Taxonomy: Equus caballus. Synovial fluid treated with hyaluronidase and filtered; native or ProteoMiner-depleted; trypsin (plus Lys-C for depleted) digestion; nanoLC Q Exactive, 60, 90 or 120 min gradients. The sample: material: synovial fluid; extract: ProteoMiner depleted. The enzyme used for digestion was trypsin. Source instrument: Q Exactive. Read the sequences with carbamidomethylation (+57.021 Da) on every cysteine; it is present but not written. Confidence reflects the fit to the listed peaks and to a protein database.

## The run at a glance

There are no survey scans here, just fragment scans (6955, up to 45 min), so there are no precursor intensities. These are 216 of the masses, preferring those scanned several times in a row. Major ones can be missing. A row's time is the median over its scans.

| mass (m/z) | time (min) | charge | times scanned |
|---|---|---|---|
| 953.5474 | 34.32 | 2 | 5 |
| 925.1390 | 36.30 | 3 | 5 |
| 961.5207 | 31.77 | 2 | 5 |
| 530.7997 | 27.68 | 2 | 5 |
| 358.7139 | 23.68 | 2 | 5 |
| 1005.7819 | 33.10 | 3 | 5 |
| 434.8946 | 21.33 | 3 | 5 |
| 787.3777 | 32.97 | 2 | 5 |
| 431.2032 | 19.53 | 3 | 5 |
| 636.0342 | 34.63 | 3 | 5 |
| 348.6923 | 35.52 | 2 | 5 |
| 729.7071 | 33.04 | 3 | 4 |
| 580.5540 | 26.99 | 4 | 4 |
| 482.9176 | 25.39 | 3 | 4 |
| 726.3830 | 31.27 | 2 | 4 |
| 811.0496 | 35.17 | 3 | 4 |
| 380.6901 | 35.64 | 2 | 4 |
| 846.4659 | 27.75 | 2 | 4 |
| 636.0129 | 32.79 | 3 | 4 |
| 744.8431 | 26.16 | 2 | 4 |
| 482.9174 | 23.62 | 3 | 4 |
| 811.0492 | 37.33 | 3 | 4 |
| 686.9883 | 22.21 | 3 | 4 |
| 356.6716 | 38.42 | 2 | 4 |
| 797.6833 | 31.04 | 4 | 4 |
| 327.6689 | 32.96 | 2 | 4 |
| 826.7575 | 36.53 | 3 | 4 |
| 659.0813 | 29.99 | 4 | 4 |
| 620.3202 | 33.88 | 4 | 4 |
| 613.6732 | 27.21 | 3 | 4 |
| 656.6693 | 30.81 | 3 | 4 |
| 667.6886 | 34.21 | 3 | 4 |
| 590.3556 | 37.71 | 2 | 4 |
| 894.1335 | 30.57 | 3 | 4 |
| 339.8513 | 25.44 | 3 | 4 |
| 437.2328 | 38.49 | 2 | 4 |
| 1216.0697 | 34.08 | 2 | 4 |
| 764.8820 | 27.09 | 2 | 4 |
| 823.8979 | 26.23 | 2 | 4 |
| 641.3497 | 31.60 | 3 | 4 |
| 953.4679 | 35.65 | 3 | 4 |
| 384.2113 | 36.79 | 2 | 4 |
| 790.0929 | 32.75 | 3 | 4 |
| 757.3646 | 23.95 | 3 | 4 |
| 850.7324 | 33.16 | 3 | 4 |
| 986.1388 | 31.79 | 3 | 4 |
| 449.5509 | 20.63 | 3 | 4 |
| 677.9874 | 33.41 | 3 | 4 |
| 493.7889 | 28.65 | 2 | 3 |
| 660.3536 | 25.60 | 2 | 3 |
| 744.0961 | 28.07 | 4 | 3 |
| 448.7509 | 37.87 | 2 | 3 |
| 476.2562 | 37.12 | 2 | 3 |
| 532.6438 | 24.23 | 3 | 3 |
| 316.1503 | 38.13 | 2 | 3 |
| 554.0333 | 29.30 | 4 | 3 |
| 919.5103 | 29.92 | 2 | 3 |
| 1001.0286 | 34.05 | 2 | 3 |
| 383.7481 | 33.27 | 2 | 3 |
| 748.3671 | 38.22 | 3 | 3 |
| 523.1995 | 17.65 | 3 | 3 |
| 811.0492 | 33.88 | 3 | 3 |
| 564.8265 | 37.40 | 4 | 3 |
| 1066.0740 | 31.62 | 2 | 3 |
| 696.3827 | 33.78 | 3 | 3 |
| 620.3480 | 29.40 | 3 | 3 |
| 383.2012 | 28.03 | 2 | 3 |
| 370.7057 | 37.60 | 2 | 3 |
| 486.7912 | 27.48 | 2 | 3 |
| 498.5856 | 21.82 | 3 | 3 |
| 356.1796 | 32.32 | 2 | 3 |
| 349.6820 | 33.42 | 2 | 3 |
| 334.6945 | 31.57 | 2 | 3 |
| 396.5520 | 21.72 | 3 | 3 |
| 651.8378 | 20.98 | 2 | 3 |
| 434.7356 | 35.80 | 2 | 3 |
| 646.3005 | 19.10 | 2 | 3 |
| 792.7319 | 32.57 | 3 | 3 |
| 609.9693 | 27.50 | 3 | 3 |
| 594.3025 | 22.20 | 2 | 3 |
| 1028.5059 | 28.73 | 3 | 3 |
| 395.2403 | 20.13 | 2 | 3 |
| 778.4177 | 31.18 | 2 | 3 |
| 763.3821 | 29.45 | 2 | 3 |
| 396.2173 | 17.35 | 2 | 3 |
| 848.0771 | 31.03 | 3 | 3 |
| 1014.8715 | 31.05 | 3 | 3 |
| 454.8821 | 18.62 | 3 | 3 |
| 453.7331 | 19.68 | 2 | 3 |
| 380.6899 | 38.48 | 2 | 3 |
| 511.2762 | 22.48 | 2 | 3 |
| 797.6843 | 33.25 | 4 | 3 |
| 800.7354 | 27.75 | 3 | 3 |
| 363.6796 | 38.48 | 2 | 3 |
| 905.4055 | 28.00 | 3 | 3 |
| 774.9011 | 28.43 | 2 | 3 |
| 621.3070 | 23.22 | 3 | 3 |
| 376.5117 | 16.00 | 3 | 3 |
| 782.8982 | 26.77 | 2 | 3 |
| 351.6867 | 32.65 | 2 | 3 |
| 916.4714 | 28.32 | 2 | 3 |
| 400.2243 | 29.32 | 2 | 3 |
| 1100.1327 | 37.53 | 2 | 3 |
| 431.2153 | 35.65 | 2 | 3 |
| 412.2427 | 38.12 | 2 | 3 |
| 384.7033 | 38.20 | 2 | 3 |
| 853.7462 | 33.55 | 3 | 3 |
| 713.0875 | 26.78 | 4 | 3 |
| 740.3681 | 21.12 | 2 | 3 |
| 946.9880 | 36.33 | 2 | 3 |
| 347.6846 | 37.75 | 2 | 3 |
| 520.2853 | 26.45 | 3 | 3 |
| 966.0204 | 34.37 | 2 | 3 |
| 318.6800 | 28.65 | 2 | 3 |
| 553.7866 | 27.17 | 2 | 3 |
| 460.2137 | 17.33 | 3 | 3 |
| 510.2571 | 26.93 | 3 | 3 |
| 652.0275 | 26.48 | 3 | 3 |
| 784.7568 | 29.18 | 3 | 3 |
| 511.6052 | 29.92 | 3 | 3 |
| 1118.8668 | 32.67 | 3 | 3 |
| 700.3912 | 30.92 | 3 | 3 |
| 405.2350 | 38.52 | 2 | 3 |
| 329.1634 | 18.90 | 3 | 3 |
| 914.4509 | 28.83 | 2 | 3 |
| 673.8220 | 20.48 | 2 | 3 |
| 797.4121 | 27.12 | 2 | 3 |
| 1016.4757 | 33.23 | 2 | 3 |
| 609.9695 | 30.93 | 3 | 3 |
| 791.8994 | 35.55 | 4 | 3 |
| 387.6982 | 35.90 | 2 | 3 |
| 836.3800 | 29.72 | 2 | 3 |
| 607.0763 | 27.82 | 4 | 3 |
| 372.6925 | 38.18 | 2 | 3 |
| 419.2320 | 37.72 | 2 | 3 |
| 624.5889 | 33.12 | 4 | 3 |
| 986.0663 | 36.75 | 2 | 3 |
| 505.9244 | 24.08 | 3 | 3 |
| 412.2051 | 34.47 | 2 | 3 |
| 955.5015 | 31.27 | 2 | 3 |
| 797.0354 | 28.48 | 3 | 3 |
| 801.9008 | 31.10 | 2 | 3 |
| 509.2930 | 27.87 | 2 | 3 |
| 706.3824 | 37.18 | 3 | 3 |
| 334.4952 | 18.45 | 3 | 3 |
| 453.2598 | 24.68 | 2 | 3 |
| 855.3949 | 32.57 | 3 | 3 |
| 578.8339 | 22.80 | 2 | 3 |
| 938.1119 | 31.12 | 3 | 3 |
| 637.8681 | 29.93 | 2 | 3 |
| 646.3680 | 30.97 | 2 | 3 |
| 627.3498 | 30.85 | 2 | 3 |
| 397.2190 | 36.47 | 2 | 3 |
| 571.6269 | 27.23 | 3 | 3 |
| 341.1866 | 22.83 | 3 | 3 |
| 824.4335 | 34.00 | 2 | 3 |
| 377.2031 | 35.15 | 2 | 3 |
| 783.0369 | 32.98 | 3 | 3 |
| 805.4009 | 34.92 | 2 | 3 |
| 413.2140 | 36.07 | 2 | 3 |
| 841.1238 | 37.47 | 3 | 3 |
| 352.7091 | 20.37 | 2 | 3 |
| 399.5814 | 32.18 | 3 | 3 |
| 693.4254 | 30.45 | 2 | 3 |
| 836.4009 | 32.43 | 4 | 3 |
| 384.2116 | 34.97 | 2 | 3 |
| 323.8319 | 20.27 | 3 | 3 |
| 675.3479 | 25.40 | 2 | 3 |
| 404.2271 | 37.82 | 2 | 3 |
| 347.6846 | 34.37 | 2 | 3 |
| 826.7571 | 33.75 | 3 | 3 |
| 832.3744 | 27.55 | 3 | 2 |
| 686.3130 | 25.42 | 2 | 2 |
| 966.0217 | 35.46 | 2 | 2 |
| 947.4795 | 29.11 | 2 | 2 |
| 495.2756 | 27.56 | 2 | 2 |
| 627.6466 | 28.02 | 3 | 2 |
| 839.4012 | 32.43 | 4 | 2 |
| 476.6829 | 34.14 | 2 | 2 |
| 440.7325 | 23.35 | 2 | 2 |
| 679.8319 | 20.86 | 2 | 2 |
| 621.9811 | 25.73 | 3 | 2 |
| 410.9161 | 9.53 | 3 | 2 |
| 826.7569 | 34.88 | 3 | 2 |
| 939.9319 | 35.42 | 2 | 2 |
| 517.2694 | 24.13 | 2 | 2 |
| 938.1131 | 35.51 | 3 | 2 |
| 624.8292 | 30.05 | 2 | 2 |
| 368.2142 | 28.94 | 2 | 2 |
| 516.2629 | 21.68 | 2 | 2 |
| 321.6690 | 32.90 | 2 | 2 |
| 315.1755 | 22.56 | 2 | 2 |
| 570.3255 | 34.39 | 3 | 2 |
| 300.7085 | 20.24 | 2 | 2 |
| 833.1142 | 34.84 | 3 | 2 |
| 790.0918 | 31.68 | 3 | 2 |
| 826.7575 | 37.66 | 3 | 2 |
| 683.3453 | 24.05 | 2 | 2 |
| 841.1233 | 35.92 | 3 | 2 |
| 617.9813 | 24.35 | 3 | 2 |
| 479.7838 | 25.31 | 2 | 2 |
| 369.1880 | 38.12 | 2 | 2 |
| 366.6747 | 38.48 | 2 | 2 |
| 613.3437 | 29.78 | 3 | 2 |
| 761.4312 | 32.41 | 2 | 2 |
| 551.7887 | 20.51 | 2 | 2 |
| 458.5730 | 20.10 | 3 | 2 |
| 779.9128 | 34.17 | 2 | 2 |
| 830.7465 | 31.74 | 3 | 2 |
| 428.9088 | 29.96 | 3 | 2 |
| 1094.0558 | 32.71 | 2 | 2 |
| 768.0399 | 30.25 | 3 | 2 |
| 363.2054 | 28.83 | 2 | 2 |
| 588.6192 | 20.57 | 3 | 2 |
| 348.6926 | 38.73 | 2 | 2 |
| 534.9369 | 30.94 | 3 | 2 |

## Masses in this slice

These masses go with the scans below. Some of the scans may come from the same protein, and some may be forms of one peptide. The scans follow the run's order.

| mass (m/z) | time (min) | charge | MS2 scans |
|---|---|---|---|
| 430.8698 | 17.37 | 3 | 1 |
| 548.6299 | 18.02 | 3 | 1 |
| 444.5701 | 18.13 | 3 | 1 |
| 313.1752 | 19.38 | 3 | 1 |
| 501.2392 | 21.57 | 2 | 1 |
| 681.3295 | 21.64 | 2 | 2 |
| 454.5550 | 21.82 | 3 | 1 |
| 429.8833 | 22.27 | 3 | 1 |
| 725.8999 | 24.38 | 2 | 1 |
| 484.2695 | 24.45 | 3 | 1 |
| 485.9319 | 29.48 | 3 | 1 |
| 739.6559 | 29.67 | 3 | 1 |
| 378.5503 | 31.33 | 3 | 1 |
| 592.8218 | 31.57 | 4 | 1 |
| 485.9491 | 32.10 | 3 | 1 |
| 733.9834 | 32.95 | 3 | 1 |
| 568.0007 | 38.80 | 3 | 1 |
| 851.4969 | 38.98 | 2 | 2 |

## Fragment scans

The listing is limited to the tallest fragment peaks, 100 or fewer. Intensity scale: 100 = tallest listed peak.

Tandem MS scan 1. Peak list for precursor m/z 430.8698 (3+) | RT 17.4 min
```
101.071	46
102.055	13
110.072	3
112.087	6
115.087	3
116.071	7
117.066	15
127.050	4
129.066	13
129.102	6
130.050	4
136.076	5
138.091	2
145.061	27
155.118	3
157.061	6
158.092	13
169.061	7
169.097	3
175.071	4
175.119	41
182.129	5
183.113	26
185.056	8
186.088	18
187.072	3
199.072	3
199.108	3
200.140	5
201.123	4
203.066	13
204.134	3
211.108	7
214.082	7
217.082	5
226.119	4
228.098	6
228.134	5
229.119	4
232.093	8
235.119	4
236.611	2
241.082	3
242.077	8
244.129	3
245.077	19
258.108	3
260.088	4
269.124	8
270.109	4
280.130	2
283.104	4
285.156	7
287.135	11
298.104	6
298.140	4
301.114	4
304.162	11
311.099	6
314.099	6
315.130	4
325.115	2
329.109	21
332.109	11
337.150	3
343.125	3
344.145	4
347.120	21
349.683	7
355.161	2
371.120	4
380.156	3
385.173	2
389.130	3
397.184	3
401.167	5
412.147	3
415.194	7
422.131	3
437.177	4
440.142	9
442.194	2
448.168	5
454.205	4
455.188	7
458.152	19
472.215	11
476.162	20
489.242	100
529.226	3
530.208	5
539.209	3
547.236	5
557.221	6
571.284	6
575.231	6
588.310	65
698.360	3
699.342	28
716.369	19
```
Ranking:
* SGSDEVQVGQER | very high, 99%
From: Complement C3 (C3, A0A9L0RG95)
Explained peaks: y1 = 175.119, y2 = 304.162, y4 = 489.242, y5 = 588.310, y6 = 716.369, b2 = 145.061, b3 = 232.093, b4 = 347.120, b5 = 476.162, b6 = 575.231, y1-NH3 = 158.092, y2-NH3 = 287.135, y3-NH3 = 415.194, y4-NH3 = 472.215, y4-NH3^2 = 236.611, y5-NH3 = 571.284, y6-H2O = 698.360, y6-NH3 = 699.342, y6-H2O^2 = 349.683, b2-H2O = 127.050, b3-H2O = 214.082, b4-H2O = 329.109, b5-H2O = 458.152, b6-H2O = 557.221, a2 = 117.066, a5 = 448.168, a6 = 547.236, internal SD-CO = 175.071, internal SD-H2O = 185.056, internal GQ = 186.088, internal VQ-CO = 200.140, internal EV-CO = 201.123, internal SD = 203.066, internal EV-H2O = 211.108, internal DE-CO = 217.082, internal VQ = 228.134, internal EV = 229.119, internal GSD-H2O = 242.077, internal DE = 245.077, internal QE = 258.108, internal GSD = 260.088, internal QVG = 285.156, internal SDE-H2O = 314.099, internal GQE = 315.130, internal SDE = 332.109, internal DEV = 344.145, internal GSDE = 389.130, immonium Q = 101.071, immonium E = 102.055, immonium R-NH3 = 112.087

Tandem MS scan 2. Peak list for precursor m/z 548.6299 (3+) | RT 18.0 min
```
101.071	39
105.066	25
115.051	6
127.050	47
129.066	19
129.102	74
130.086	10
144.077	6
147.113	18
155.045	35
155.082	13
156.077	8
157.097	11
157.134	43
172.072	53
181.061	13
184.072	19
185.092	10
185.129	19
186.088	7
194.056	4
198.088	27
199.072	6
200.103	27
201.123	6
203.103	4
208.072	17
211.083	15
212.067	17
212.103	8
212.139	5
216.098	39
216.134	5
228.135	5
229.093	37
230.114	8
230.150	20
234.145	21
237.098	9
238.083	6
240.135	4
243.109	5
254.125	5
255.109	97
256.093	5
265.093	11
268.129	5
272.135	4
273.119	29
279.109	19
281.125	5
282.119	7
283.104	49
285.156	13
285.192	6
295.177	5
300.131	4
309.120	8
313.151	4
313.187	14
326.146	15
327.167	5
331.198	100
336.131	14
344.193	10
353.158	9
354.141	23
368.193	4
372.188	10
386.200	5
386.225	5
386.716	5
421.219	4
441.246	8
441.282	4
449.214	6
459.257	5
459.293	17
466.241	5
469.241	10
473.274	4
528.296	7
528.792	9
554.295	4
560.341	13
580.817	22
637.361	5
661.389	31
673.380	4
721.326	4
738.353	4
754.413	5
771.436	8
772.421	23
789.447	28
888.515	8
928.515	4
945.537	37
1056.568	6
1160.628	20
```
Ranking:
* GNGAAISQGVQTTKPSK | very high, 99%
From: Immmunoglobulin lambda light chain variable region (IGL, A0A0A1E6F4)
Explained peaks: y1 = 147.113, y2 = 234.145, y3 = 331.198, y4 = 459.293, y4^2 = 230.150, y5 = 560.341, y6 = 661.389, y7 = 789.447, y8 = 888.515, y9 = 945.537, y9^2 = 473.274, y11 = 1160.628, y11^2 = 580.817, y12^2 = 637.361, b2 = 172.072, b3 = 229.093, b4 = 300.131, y1-H2O = 129.102, y1-NH3 = 130.086, y2-H2O = 216.134, y3-H2O = 313.187, y3-H2O^2 = 157.097, y4-H2O = 441.282, y7-H2O = 771.436, y7-NH3 = 772.421, y7-H2O^2 = 386.225, y7-NH3^2 = 386.716, y9-NH3 = 928.515, y10-NH3 = 1056.568, y10-H2O^2 = 528.296, y10-NH3^2 = 528.792, b2-NH3 = 155.045, b3-H2O = 211.083, b3-NH3 = 212.067, b4-H2O = 282.119, b4-NH3 = 283.104, b5-H2O = 353.158, b5-NH3 = 354.141, b6-H2O = 466.241, b9-H2O = 738.353, a2 = 144.077, a4 = 272.135, internal GA = 129.066, internal AI-CO = 157.134, internal PS = 185.092, internal AI = 185.129, internal QG = 186.088, internal SQ-H2O = 198.088, internal GAA = 200.103, internal IS = 201.123, internal TT = 203.103, internal QT-H2O = 212.103, internal SQ = 216.098, internal VQ = 228.135, internal QT = 230.114, internal NGA = 243.109, internal SQG-H2O = 255.109, internal SQG = 273.119, internal QGV = 285.156, internal SQGV = 372.188, internal QTTK = 459.257, immonium Q = 101.071

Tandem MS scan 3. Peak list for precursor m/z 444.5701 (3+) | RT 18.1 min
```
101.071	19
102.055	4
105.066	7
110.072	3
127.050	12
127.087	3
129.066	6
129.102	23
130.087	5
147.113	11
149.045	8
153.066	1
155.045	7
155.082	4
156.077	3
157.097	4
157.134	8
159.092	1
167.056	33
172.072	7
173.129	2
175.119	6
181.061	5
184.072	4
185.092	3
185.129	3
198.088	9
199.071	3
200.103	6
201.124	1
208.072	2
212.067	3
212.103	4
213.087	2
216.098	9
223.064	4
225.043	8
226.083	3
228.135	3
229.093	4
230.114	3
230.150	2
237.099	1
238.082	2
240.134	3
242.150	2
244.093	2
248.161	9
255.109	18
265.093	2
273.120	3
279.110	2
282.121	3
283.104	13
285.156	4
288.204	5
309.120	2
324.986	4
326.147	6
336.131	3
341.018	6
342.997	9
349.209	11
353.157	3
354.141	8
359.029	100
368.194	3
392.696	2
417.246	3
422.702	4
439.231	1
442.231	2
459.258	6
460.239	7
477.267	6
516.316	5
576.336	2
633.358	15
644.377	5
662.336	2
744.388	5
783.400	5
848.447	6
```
Compared with scan 2, the neutral mass is about 312.18 Da lighter. Shared peaks include that scan's b2, b3 and y1. Shifted by that mass: scan 2's y5 to 248.161 (y2 here), y6 to 349.209 (y3 here), y7 to 477.267 (y4 here), y8 to 576.336 (y5 here), y9 to 633.358 (y6 here).
Ranking:
* GNGAAISQGVQTTK | very high, 99%
From: Immmunoglobulin lambda light chain variable region (IGL, A0A0A1E6F4)
Explained peaks: y1 = 147.113, y2 = 248.161, y3 = 349.209, y4 = 477.267, y5 = 576.336, y6 = 633.358, y8 = 848.447, b2 = 172.072, b3 = 229.093, y1-H2O = 129.102, y1-NH3 = 130.087, y2-H2O = 230.150, y4-H2O = 459.258, y4-NH3 = 460.239, y7-NH3 = 744.388, b2-NH3 = 155.045, b3-NH3 = 212.067, b4-H2O = 282.121, b4-NH3 = 283.104, b5-H2O = 353.157, b5-NH3 = 354.141, internal GAA = 200.103, internal SQG-H2O = 255.109, internal SQG = 273.120, internal QGV = 285.156, immonium Q = 101.071

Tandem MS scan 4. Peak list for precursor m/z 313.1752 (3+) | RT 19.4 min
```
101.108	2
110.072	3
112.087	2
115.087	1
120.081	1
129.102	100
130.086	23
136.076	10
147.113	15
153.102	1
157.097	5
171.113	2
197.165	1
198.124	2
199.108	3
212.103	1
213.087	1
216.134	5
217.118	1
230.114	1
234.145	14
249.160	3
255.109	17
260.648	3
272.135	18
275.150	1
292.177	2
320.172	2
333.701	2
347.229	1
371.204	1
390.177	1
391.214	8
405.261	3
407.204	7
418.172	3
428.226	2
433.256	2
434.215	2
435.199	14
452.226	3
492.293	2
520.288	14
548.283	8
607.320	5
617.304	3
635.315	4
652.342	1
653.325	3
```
Ranking:
* GVDRYISK | very high, 99%
From: Complement C3 (C3, A0A9L0RG95)
Explained peaks: y1 = 147.113, y2 = 234.145, y3 = 347.229, y5^2 = 333.701, y6^2 = 391.214, b2 = 157.097, b4 = 428.226, y1-NH3 = 130.086, y2-H2O = 216.134, y2-NH3 = 217.118, a2 = 129.102, internal DR = 272.135, internal RY-CO = 292.177, internal RY = 320.172, internal VDR = 371.204, internal RYI = 433.256, internal DRY = 435.199, internal RYIS = 520.288, internal DRYI = 548.283, immonium K = 101.108, immonium R-NH3 = 112.087, immonium Y = 136.076

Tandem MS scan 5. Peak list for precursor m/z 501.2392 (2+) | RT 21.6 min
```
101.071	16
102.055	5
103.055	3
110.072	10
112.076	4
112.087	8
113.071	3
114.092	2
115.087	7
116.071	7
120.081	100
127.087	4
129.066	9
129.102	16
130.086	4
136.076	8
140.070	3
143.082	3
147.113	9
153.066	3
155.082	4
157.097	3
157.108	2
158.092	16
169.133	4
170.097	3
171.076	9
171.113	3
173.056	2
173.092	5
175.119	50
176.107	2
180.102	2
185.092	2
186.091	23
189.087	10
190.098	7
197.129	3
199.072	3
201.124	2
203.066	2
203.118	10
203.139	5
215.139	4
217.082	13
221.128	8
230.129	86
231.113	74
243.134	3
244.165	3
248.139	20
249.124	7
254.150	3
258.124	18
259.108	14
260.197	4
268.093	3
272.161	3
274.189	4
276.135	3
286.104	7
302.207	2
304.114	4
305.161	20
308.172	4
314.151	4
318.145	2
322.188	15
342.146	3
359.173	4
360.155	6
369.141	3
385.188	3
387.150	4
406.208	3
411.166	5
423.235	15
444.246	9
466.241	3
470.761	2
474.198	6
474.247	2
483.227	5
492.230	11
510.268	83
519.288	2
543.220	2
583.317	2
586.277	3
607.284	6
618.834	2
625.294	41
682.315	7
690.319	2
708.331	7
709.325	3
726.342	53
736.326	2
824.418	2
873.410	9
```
Ranking:
* QFTDSTFR | very high, 99%
From: Ceruloplasmin (CP, F6PQ46)
Explained peaks: y1 = 175.119, y2 = 322.188, y3 = 423.235, y4 = 510.268, y5 = 625.294, y6 = 726.342, y7 = 873.410, b2 = 276.135, y1-H2O = 157.108, y1-NH3 = 158.092, y2-NH3 = 305.161, y3-NH3 = 406.208, y5-H2O = 607.284, y6-H2O = 708.331, b2-H2O = 258.124, b2-NH3 = 259.108, b3-H2O = 359.173, b3-NH3 = 360.155, b4-H2O = 474.198, a1 = 101.071, a2 = 248.139, precursor-H2O^2 = 492.230, internal ST-H2O = 171.076, internal ST = 189.087, internal TD-H2O = 199.072, internal DS = 203.066, internal TD = 217.082, internal FT-CO = 221.128, internal FT-H2O = 231.113, internal FT = 249.124, internal TDS-H2O = 286.104, internal TDS = 304.114, immonium R-NH3 = 112.087, immonium F = 120.081

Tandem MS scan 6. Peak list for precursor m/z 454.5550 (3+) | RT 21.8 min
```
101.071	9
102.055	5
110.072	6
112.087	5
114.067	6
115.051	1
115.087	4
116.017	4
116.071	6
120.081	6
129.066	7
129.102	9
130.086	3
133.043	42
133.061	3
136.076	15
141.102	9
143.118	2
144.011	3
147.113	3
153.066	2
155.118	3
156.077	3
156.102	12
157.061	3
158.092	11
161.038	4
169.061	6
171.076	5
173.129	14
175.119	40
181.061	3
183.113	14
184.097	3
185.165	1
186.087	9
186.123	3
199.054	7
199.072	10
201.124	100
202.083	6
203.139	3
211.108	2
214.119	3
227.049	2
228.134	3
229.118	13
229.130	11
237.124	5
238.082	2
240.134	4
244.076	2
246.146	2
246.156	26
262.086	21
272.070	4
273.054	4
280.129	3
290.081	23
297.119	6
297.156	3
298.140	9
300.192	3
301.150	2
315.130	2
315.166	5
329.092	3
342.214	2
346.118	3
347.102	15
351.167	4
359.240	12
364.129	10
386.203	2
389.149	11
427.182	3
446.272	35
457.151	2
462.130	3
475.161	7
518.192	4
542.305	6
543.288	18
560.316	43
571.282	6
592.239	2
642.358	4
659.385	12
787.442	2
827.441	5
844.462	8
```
Ranking:
* DICEGQVNSLAR | very high, 99%
From: Complement C3 (C3, A0A9L0RG95)
Explained peaks: y1 = 175.119, y2 = 246.156, y3 = 359.240, y4 = 446.272, y5 = 560.316, y6 = 659.385, y7 = 787.442, y8 = 844.462, b2 = 229.118, b3 = 389.149, b4 = 518.192, y1-NH3 = 158.092, y2-NH3 = 229.130, y3-NH3 = 342.214, y5-H2O = 542.305, y5-NH3 = 543.288, y6-NH3 = 642.358, y8-NH3 = 827.441, b2-H2O = 211.108, a2 = 201.124, internal GQ = 186.087, internal VN-CO = 186.123, internal NS = 202.083, internal VN = 214.119, internal QV = 228.134, internal CE-CO = 262.086, internal CE-H2O = 272.070, internal CE = 290.081, internal EGQ-H2O = 297.119, internal NSL-H2O = 297.156, internal VNS = 301.150, internal EGQ = 315.130, internal NSL = 315.166, internal CEG-H2O = 329.092, internal CEG = 347.102, internal NSLA = 386.203, internal CEGQ = 475.161, immonium Q = 101.071, immonium E = 102.055, immonium R-NH3 = 112.087, immonium C(cam) = 133.043

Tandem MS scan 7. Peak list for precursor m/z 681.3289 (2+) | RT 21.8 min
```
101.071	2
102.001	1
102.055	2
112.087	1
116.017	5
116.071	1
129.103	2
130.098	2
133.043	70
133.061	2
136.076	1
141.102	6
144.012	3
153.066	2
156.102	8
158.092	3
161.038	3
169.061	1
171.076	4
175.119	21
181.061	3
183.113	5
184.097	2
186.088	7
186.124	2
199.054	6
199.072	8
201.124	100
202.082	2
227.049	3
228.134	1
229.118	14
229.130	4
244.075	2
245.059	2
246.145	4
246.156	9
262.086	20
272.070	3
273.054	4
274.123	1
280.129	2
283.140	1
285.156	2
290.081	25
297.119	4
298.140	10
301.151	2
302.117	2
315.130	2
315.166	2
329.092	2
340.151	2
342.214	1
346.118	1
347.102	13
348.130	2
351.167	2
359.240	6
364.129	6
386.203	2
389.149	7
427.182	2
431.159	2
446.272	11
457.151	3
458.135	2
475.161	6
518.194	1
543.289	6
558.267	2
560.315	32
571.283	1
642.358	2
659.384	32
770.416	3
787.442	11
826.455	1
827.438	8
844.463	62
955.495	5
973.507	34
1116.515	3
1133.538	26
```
Same neutral mass as scan 6, at another charge and at about the same time. The peaks in common include scan 6's y1, y2, y3, y4, y5, y6, y7 and y8.
Ranking:
* DICEGQVNSLAR | very high, 99%
From: Complement C3 (C3, A0A9L0RG95)
Explained peaks: y1 = 175.119, y2 = 246.156, y3 = 359.240, y4 = 446.272, y5 = 560.315, y6 = 659.384, y7 = 787.442, y8 = 844.463, y9 = 973.507, y10 = 1133.538, b2 = 229.118, b3 = 389.149, b4 = 518.194, y1-NH3 = 158.092, y2-NH3 = 229.130, y3-NH3 = 342.214, y5-NH3 = 543.289, y6-NH3 = 642.358, y7-NH3 = 770.416, y8-H2O = 826.455, y8-NH3 = 827.438, y9-H2O = 955.495, y10-H2O^2 = 558.267, a2 = 201.124, internal GQ = 186.088, internal NS = 202.082, internal QV = 228.134, internal CE-CO = 262.086, internal CE-H2O = 272.070, internal IC = 274.123, internal VNS-H2O = 283.140, internal GQV = 285.156, internal CE = 290.081, internal EGQ-H2O = 297.119, internal VNS = 301.151, internal EGQ = 315.130, internal NSL = 315.166, internal CEG-H2O = 329.092, internal CEG = 347.102, internal NSLA = 386.203, internal CEGQ = 475.161, immonium Q = 101.071, immonium E = 102.055, immonium R-NH3 = 112.087, immonium C(cam) = 133.043

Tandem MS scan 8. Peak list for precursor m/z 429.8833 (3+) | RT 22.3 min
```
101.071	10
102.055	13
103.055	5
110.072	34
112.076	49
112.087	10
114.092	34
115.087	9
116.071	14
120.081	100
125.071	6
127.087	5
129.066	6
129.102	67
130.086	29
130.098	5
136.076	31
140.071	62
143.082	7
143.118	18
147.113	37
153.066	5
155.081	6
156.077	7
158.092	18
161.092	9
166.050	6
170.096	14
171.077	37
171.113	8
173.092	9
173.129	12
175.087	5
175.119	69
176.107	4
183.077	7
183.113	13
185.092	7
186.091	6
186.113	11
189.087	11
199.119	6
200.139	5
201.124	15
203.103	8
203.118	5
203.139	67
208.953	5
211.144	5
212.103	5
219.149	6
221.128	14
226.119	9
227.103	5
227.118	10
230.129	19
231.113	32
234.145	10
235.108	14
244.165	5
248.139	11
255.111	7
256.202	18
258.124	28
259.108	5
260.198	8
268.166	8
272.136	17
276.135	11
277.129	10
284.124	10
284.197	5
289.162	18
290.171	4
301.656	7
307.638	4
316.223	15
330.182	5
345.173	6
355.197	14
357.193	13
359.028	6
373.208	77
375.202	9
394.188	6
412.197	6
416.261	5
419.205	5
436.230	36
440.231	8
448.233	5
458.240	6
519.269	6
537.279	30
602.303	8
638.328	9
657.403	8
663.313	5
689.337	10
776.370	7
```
Ranking:
* QFVTSSTTFNR | very high, 99%
From: Fibrinogen alpha chain (FGA, A0A3Q2HTG2)
Explained peaks: y1 = 175.119, y2 = 289.162, y3 = 436.230, y4 = 537.279, y5 = 638.328, b2 = 276.135, b3 = 375.202, y1-NH3 = 158.092, y2-NH3 = 272.136, y3-NH3 = 419.205, y4-H2O = 519.269, b2-H2O = 258.124, b2-NH3 = 259.108, b3-H2O = 357.193, b4-H2O = 458.240, a1 = 101.071, a2 = 248.139, immonium R-NH3 = 112.087, immonium F = 120.081

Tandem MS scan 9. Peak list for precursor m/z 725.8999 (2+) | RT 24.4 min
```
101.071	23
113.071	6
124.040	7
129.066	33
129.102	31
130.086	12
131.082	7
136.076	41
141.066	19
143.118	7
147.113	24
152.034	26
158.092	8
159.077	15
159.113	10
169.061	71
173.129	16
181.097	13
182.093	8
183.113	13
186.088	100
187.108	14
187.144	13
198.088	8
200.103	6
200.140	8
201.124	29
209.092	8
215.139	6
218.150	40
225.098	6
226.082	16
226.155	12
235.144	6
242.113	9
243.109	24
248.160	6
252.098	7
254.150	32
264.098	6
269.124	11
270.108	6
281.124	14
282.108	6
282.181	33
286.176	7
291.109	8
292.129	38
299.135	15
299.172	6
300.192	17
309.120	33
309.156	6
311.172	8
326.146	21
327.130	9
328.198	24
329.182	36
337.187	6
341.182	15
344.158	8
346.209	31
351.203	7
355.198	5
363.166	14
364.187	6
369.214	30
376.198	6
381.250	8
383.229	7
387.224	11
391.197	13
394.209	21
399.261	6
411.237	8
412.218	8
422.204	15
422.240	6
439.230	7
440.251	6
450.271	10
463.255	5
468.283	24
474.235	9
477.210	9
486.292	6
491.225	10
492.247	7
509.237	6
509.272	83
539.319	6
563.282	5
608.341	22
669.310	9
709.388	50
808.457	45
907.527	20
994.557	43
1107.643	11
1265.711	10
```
Ranking:
* GQGTLSVVTVYQAK | very high, 99%
From: a variant or close relative of Complement C3 (C3, A0A9L0RG95)
Explained peaks: y1 = 147.113, y2 = 218.150, y3 = 346.209, y4 = 509.272, y5 = 608.341, y6 = 709.388, y7 = 808.457, y8 = 907.527, y9 = 994.557, y10 = 1107.643, y12 = 1265.711, b2 = 186.088, b3 = 243.109, b4 = 344.158, y1-H2O = 129.102, y1-NH3 = 130.086, y2-H2O = 200.140, y2-NH3 = 201.124, y3-H2O = 328.198, y3-NH3 = 329.182, y4-NH3 = 492.247, b2-NH3 = 169.061, b3-H2O = 225.098, b3-NH3 = 226.082, b4-H2O = 326.146, b4-NH3 = 327.130, b5-H2O = 439.230, a2 = 158.092, internal GT-CO = 131.082, internal GT-H2O = 141.066, internal GT = 159.077, internal SV-CO = 159.113, internal SV = 187.108, internal TL-CO = 187.144, internal QA = 200.103, internal TL = 215.139, internal LSV-H2O = 282.181, internal SVV = 286.176, internal YQ = 292.129, internal LSV = 300.192, internal YQA = 363.166, internal TVY = 364.187, internal SVVT = 387.224, internal VYQ = 391.197, internal LSVV = 399.261, internal VTVY = 463.255, immonium Q = 101.071, immonium Y = 136.076

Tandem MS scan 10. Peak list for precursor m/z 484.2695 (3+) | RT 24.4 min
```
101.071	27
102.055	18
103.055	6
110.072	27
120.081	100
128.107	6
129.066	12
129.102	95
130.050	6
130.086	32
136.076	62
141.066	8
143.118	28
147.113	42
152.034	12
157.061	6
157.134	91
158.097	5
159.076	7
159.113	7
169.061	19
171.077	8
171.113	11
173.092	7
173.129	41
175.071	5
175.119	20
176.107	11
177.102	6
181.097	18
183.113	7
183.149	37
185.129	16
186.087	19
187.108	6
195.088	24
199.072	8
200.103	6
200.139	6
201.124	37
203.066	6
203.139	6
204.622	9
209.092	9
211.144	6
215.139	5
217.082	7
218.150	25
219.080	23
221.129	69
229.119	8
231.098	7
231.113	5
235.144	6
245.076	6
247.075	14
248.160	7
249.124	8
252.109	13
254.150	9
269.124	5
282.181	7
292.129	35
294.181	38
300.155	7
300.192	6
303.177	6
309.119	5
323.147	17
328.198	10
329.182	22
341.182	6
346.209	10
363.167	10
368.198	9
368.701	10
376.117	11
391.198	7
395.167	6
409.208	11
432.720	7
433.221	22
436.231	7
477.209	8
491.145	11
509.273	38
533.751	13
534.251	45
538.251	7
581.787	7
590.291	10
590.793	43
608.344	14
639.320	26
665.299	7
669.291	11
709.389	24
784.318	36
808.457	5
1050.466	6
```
The same neutral mass as scan 9, in a different charge state and at about the same time. Shared peaks include that scan's b2, y1, y2, y3, y4, y5, y6 and y7.
Ranking:
* GQGTLSVVTVYQAK | very high, 99%
From: a variant or close relative of Complement C3 (C3, A0A9L0RG95)
Explained peaks: y1 = 147.113, y2 = 218.150, y3 = 346.209, y4 = 509.273, y5 = 608.344, y6 = 709.389, y7 = 808.457, b2 = 186.087, y1-H2O = 129.102, y1-NH3 = 130.086, y2-H2O = 200.139, y2-NH3 = 201.124, y3-H2O = 328.198, y3-NH3 = 329.182, b2-NH3 = 169.061, internal LSV-H2O = 282.181, internal LSV = 300.192, internal YQA = 363.167, internal VYQ = 391.198, immonium Q = 101.071, immonium Y = 136.076
Another precursor seems to contribute: ALDMEDFK, charge 2, m/z 484.72; its peaks: b2 = 185.129, y2 = 294.181, b3 = 300.155, y3 = 409.208, y4 = 538.251, y5 = 669.291, y6 = 784.318

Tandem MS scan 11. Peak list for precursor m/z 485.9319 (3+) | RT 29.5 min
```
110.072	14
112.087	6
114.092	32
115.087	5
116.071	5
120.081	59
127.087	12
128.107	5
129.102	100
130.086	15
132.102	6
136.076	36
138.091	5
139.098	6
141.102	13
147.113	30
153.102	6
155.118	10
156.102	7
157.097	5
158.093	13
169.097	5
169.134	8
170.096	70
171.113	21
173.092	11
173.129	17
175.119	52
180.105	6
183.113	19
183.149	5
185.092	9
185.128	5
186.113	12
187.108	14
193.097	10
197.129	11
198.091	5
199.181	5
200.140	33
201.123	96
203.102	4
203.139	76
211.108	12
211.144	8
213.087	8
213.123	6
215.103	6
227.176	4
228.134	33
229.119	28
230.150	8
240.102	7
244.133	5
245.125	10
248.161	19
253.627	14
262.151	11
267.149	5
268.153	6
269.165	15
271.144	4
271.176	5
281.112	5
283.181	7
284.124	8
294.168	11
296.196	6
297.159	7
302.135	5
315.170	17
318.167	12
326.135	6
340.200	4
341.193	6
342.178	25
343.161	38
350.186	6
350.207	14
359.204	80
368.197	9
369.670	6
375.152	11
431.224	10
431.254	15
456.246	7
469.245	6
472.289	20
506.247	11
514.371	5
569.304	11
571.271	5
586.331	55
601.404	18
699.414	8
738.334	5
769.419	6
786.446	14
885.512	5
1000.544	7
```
Ranking:
* DLNLDVSINLPSR | very high, 99%
From: Complement C3 (C3, A0A9L0RG95)
Explained peaks: y1 = 175.119, y2 = 262.151, y3 = 359.204, y3^2 = 180.105, y4 = 472.289, y5 = 586.331, y6 = 699.414, y6^2 = 350.207, y7 = 786.446, y8 = 885.512, y9 = 1000.544, b2 = 229.119, b3 = 343.161, b4 = 456.246, b5 = 571.271, y1-NH3 = 158.093, y2-NH3 = 245.125, y3-H2O = 341.193, y3-NH3 = 342.178, y4-NH3^2 = 228.134, y5-NH3 = 569.304, y7-NH3 = 769.419, b2-H2O = 211.108, b3-NH3 = 326.135, a2 = 201.123, a3 = 315.170, internal DVS-H2O = 284.124, internal DVS = 302.135, immonium R-NH3 = 112.087

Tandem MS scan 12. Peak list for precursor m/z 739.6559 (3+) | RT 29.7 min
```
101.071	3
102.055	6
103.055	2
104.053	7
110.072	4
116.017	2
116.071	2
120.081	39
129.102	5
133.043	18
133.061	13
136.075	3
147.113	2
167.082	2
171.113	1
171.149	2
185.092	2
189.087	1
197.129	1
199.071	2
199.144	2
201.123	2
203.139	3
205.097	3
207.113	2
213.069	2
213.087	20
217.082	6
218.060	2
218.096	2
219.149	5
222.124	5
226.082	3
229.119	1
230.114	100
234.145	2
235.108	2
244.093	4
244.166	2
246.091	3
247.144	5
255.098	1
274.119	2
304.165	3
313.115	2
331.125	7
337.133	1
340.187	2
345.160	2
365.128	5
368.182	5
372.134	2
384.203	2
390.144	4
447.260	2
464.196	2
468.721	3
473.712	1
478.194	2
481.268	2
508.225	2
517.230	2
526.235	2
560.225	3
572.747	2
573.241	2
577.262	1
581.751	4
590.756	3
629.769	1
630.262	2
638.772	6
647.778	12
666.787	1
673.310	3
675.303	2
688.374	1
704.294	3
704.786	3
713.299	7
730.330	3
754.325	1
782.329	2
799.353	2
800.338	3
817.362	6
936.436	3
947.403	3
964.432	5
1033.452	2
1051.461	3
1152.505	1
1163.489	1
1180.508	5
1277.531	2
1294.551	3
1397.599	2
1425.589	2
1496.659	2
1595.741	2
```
Ranking:
* QCRDLGSFSENMVVFGCPN | very high, 99%
From: a variant or close relative of Complement C3 (C3, A0A9L0RG95)
Explained peaks: y1 = 133.061, y2 = 230.114, y3 = 390.144, b4 = 560.225, b5 = 673.310, b6 = 730.330, b7 = 817.362, b8 = 964.432, b9 = 1051.461, b9^2 = 526.235, b10 = 1180.508, b10^2 = 590.756, b11 = 1294.551, b11^2 = 647.778, b12 = 1425.589, b12^2 = 713.299, y2-NH3 = 213.087, y3-H2O = 372.134, b7-H2O = 799.353, b7-NH3 = 800.338, b8-NH3 = 947.403, b8-H2O^2 = 473.712, b9-H2O = 1033.452, b9-H2O^2 = 517.230, b10-NH3 = 1163.489, b10-H2O^2 = 581.751, b11-NH3 = 1277.531, b11-H2O^2 = 638.772, b12-H2O^2 = 704.294, b12-NH3^2 = 704.786, b13-NH3^2 = 754.325, a1 = 101.071, a8 = 936.436, a10 = 1152.505, a12 = 1397.599, internal LG = 171.113, internal VV-CO = 171.149, internal SE-CO = 189.087, internal SE-H2O = 199.071, internal VV = 199.144, internal DL-CO = 201.123, internal FG = 205.097, internal SF-CO = 207.113, internal SE = 217.082, internal GC = 218.060, internal NM-CO = 218.096, internal VF-CO = 219.149, internal EN-H2O = 226.082, internal DL = 229.119, internal SF = 235.108, internal EN = 244.093, internal NM = 246.091, internal VF = 247.144, internal VFG = 304.165, internal SEN-H2O = 313.115, internal SEN = 331.125, internal NMV = 345.160, internal FGC = 365.128, internal VFGC = 464.196, internal FSEN = 478.194, immonium E = 102.055, immonium M = 104.053, immonium F = 120.081, immonium C(cam) = 133.043

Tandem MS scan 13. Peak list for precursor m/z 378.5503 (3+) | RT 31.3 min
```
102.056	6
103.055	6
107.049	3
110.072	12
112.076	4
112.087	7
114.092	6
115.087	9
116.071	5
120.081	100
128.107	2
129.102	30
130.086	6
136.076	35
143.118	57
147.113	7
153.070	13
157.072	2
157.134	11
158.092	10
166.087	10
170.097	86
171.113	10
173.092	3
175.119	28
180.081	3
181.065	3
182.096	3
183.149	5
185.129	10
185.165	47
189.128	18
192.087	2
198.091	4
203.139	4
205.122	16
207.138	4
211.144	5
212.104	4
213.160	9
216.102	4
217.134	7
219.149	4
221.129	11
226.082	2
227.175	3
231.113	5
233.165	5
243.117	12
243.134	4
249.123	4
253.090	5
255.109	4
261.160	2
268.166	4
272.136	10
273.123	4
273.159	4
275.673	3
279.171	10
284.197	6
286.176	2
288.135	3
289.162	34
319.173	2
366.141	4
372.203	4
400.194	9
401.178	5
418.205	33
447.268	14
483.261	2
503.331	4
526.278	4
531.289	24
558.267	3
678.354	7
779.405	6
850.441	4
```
Ranking:
* GILATFLENR | very high, 99%
From: Serpin family A member 1 (SERPINA1, A0A5F5PRE7)
Explained peaks: y1 = 175.119, y2 = 289.162, y3 = 418.205, y4 = 531.289, y5 = 678.354, y6 = 779.405, y7 = 850.441, b2 = 171.113, b3 = 284.197, y1-NH3 = 158.092, y2-NH3 = 272.136, y3-H2O = 400.194, y3-NH3 = 401.178, a2 = 143.118, internal LAT-H2O = 268.166, internal LAT = 286.176, immonium E = 102.056, immonium R-NH3 = 112.087, immonium F = 120.081

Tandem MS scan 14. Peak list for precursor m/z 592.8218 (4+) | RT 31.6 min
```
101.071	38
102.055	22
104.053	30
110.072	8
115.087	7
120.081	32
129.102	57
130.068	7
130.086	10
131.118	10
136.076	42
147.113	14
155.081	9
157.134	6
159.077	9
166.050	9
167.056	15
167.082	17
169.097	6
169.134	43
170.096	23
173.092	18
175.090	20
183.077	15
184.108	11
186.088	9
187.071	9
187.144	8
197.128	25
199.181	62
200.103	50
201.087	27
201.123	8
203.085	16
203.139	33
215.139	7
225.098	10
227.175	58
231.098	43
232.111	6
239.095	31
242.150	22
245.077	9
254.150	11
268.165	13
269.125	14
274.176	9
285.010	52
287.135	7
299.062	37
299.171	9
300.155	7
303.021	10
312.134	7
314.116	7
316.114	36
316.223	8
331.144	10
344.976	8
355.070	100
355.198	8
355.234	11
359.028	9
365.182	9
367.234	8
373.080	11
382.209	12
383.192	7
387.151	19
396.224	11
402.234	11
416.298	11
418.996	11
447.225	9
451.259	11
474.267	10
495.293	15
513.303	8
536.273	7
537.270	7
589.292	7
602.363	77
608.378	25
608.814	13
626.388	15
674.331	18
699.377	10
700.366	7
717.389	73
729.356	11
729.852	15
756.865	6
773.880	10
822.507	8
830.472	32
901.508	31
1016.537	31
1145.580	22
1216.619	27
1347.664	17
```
Ranking:
* ILLQGTPVAQMAEDAIDGERLK | very high, 99%
From: Complement C3 (C3, A0A9L0RG95)
Explained peaks: y1 = 147.113, y3 = 416.298, y5 = 602.363, y6 = 717.389, y7 = 830.472, y8 = 901.508, y8^2 = 451.259, y9 = 1016.537, y10 = 1145.580, y11 = 1216.619, y11^2 = 608.814, y12 = 1347.664, y12^2 = 674.331, y14^2 = 773.880, y20^4 = 536.273, b2 = 227.175, b6 = 626.388, b8 = 822.507, y1-H2O = 129.102, y1-NH3 = 130.086, y6-H2O = 699.377, y6-NH3 = 700.366, y13-H2O^2 = 729.356, y13-NH3^2 = 729.852, b6-H2O = 608.378, a2 = 199.181, internal PVA = 268.165, internal QGT-H2O = 269.125, internal QGT = 287.135, internal LQG = 299.171, internal DAI = 300.155, internal AED = 316.114, internal AQM = 331.144, internal GTPV = 355.198, internal LLQ = 355.234, internal AEDA = 387.151, internal PVAQ = 396.224, immonium Q = 101.071, immonium E = 102.055, immonium M = 104.053

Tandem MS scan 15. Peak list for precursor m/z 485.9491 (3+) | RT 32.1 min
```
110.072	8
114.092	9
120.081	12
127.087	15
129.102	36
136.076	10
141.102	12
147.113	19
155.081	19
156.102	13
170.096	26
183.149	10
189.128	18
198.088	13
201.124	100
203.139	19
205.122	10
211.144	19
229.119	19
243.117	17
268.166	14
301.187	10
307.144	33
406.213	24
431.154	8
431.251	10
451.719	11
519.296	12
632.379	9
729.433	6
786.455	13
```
Ranking:
* DIASGLIGPLIVCK | very high, 99%
From: Ceruloplasmin (CP, F6PQ46)
Explained peaks: y1 = 147.113, y2 = 307.144, y3 = 406.213, y4 = 519.296, y5 = 632.379, y6 = 729.433, y7 = 786.455, b2 = 229.119, y1-H2O = 129.102, a2 = 201.124, internal GP-CO = 127.087, internal GP = 155.081, internal PL-CO = 183.149, internal PL = 211.144, internal IGP = 268.166

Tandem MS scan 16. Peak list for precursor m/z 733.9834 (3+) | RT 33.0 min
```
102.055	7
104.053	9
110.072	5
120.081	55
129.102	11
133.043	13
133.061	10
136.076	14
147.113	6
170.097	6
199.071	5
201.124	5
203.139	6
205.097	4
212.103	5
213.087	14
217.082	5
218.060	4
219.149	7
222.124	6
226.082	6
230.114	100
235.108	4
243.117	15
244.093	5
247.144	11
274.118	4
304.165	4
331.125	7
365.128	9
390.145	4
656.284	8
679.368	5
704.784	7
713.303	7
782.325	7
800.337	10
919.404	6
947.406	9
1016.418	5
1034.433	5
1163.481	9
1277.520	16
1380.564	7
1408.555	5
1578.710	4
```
Relative to scan 12, this peptide measures about 17.02 Da lighter. The peaks in common include that scan's y1, y2 and y3. Moved by the same mass: scan 12's b5 to 656.284, b6 to 713.303, b7 to 800.337, b8 to 947.406, b9 to 1034.433.
Ranking:
* (-17.03)-QCRDLGSFSENMVVFGCPN | very high, 99%
From: a variant or close relative of Complement C3 (C3, A0A9L0RG95)
Explained peaks: y1 = 133.061, y2 = 230.114, y3 = 390.145, b5 = 656.284, b6 = 713.303, b7 = 800.337, b8 = 947.406, b9 = 1034.433, b10 = 1163.481, b11 = 1277.520, b12 = 1408.555, b12^2 = 704.784, y2-H2O = 212.103, y2-NH3 = 213.087, b7-H2O = 782.325, b9-H2O = 1016.418, a8 = 919.404, a12 = 1380.564, internal SE-H2O = 199.071, internal FG = 205.097, internal SE = 217.082, internal GC = 218.060, internal VF-CO = 219.149, internal EN-H2O = 226.082, internal SF = 235.108, internal EN = 244.093, internal VF = 247.144, internal VFG = 304.165, internal SEN = 331.125, internal FGC = 365.128, immonium E = 102.055, immonium M = 104.053, immonium F = 120.081, immonium C(cam) = 133.043

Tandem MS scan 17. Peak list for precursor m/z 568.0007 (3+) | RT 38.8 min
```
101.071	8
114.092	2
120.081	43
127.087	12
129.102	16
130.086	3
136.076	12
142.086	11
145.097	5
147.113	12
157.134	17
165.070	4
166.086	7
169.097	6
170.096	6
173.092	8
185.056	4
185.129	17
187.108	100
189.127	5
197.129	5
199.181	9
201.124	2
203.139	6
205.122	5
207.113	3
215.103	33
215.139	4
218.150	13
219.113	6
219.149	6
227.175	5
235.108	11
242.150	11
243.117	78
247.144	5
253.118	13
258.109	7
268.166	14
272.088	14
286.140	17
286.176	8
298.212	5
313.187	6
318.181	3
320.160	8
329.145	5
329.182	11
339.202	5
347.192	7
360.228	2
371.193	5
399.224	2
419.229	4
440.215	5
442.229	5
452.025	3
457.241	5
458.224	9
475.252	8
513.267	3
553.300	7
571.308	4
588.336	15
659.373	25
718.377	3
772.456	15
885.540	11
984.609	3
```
Ranking:
* DVALTAFVLIALQEAK | very high, 99%
From: a variant or close relative of Complement C3 (C3, A0A9L0RG95)
Explained peaks: y1 = 147.113, y2 = 218.150, y3 = 347.192, y4 = 475.252, y5 = 588.336, y6 = 659.373, y7 = 772.456, y8 = 885.540, y9 = 984.609, b2 = 215.103, b3 = 286.140, b4 = 399.224, b6 = 571.308, b7 = 718.377, y1-H2O = 129.102, y1-NH3 = 130.086, y2-NH3 = 201.124, y3-H2O = 329.182, y4-H2O = 457.241, y4-NH3 = 458.224, b6-H2O = 553.300, a2 = 187.108, internal TA-CO = 145.097, internal AL-CO = 157.134, internal TA = 173.092, internal AL = 185.129, internal LT-H2O = 197.129, internal LI-CO = 199.181, internal LT = 215.139, internal AF = 219.113, internal FV-CO = 219.149, internal LI = 227.175, internal LQ = 242.150, internal FV = 247.144, internal QE = 258.109, internal ALT-H2O = 268.166, internal ALT = 286.176, internal LIA = 298.212, internal ALQ = 313.187, internal AFV = 318.181, internal TAF = 320.160, internal QEA = 329.145, internal FVL = 360.228, internal LQE = 371.193, internal TAFV = 419.229, internal ALQE = 442.229, immonium Q = 101.071, immonium F = 120.081

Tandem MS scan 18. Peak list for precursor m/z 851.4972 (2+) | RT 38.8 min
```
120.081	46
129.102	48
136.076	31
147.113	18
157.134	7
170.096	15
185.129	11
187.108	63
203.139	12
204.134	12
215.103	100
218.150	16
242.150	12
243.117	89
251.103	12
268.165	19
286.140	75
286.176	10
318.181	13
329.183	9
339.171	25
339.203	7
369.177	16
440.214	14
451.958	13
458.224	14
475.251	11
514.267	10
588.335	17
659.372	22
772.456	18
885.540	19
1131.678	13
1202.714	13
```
The same neutral mass as scan 17, in a different charge state and at about the same time. Recurring here: scan 17's b3, y1, y2, y4, y5, y6, y7 and y8.
Ranking:
* DVALTAFVLIALQEAK | very high, 99%
From: a variant or close relative of Complement C3 (C3, A0A9L0RG95)
Explained peaks: y1 = 147.113, y2 = 218.150, y4 = 475.251, y5 = 588.335, y6 = 659.372, y7 = 772.456, y8 = 885.540, y10 = 1131.678, y11 = 1202.714, b2 = 215.103, b3 = 286.140, y1-H2O = 129.102, y3-H2O = 329.183, y4-NH3 = 458.224, a2 = 187.108, internal AL-CO = 157.134, internal AL = 185.129, internal LQ = 242.150, internal ALT-H2O = 268.165, internal ALT = 286.176, internal AFV = 318.181, immonium F = 120.081

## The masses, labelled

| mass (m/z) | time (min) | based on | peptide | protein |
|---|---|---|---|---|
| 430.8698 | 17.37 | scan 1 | SGSDEVQVGQER | Complement C3 (A0A9L0RG95) |
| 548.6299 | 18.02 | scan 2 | GNGAAISQGVQTTKPSK | IGL |
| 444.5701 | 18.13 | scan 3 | GNGAAISQGVQTTK | IGL |
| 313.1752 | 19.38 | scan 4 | GVDRYISK | Complement C3 (A0A9L0RG95) |
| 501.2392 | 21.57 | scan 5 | QFTDSTFR | Ceruloplasmin (F6PQ46) |
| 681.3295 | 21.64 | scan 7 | DICEGQVNSLAR | Complement C3 (A0A9L0RG95) |
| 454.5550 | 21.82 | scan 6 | DICEGQVNSLAR | Complement C3 (A0A9L0RG95) |
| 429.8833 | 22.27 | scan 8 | QFVTSSTTFNR | FGA |
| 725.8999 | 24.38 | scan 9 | GQGTLSVVTVYQAK | a variant or close relative of Complement C3 (A0A9L0RG95) |
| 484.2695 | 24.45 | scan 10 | GQGTLSVVTVYQAK | a variant or close relative of Complement C3 (A0A9L0RG95) |
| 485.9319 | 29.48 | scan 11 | DLNLDVSINLPSR | Complement C3 (A0A9L0RG95) |
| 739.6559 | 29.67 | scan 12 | QCRDLGSFSENMVVFGCPN | a variant or close relative of Complement C3 (A0A9L0RG95) |
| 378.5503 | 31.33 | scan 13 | GILATFLENR | SERPINA1 |
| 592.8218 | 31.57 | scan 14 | ILLQGTPVAQMAEDAIDGERLK | Complement C3 (A0A9L0RG95) |
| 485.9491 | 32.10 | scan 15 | DIASGLIGPLIVCK | Ceruloplasmin (F6PQ46) |
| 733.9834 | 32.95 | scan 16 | (-17.03)-QCRDLGSFSENMVVFGCPN | a variant or close relative of Complement C3 (A0A9L0RG95) |
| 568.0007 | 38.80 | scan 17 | DVALTAFVLIALQEAK | a variant or close relative of Complement C3 (A0A9L0RG95) |
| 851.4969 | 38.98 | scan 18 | DVALTAFVLIALQEAK | a variant or close relative of Complement C3 (A0A9L0RG95) |

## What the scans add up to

- Scans 1, 4, 6, 7, 9, 10, 11, 12, 14, 16, 17 and 18: 8 peptides of Complement C3 (C3, A0A9L0RG95) or of its close relatives.
- Scans 2 and 3: 2 peptides of Immmunoglobulin lambda light chain variable region (IGL, A0A0A1E6F4). These scans cover residues 173-189 of its 224 residues.
- Scans 5 and 15: 2 peptides of Ceruloplasmin (CP, F6PQ46). These scans cover residues 187-200 and 786-793 of its 1066 residues.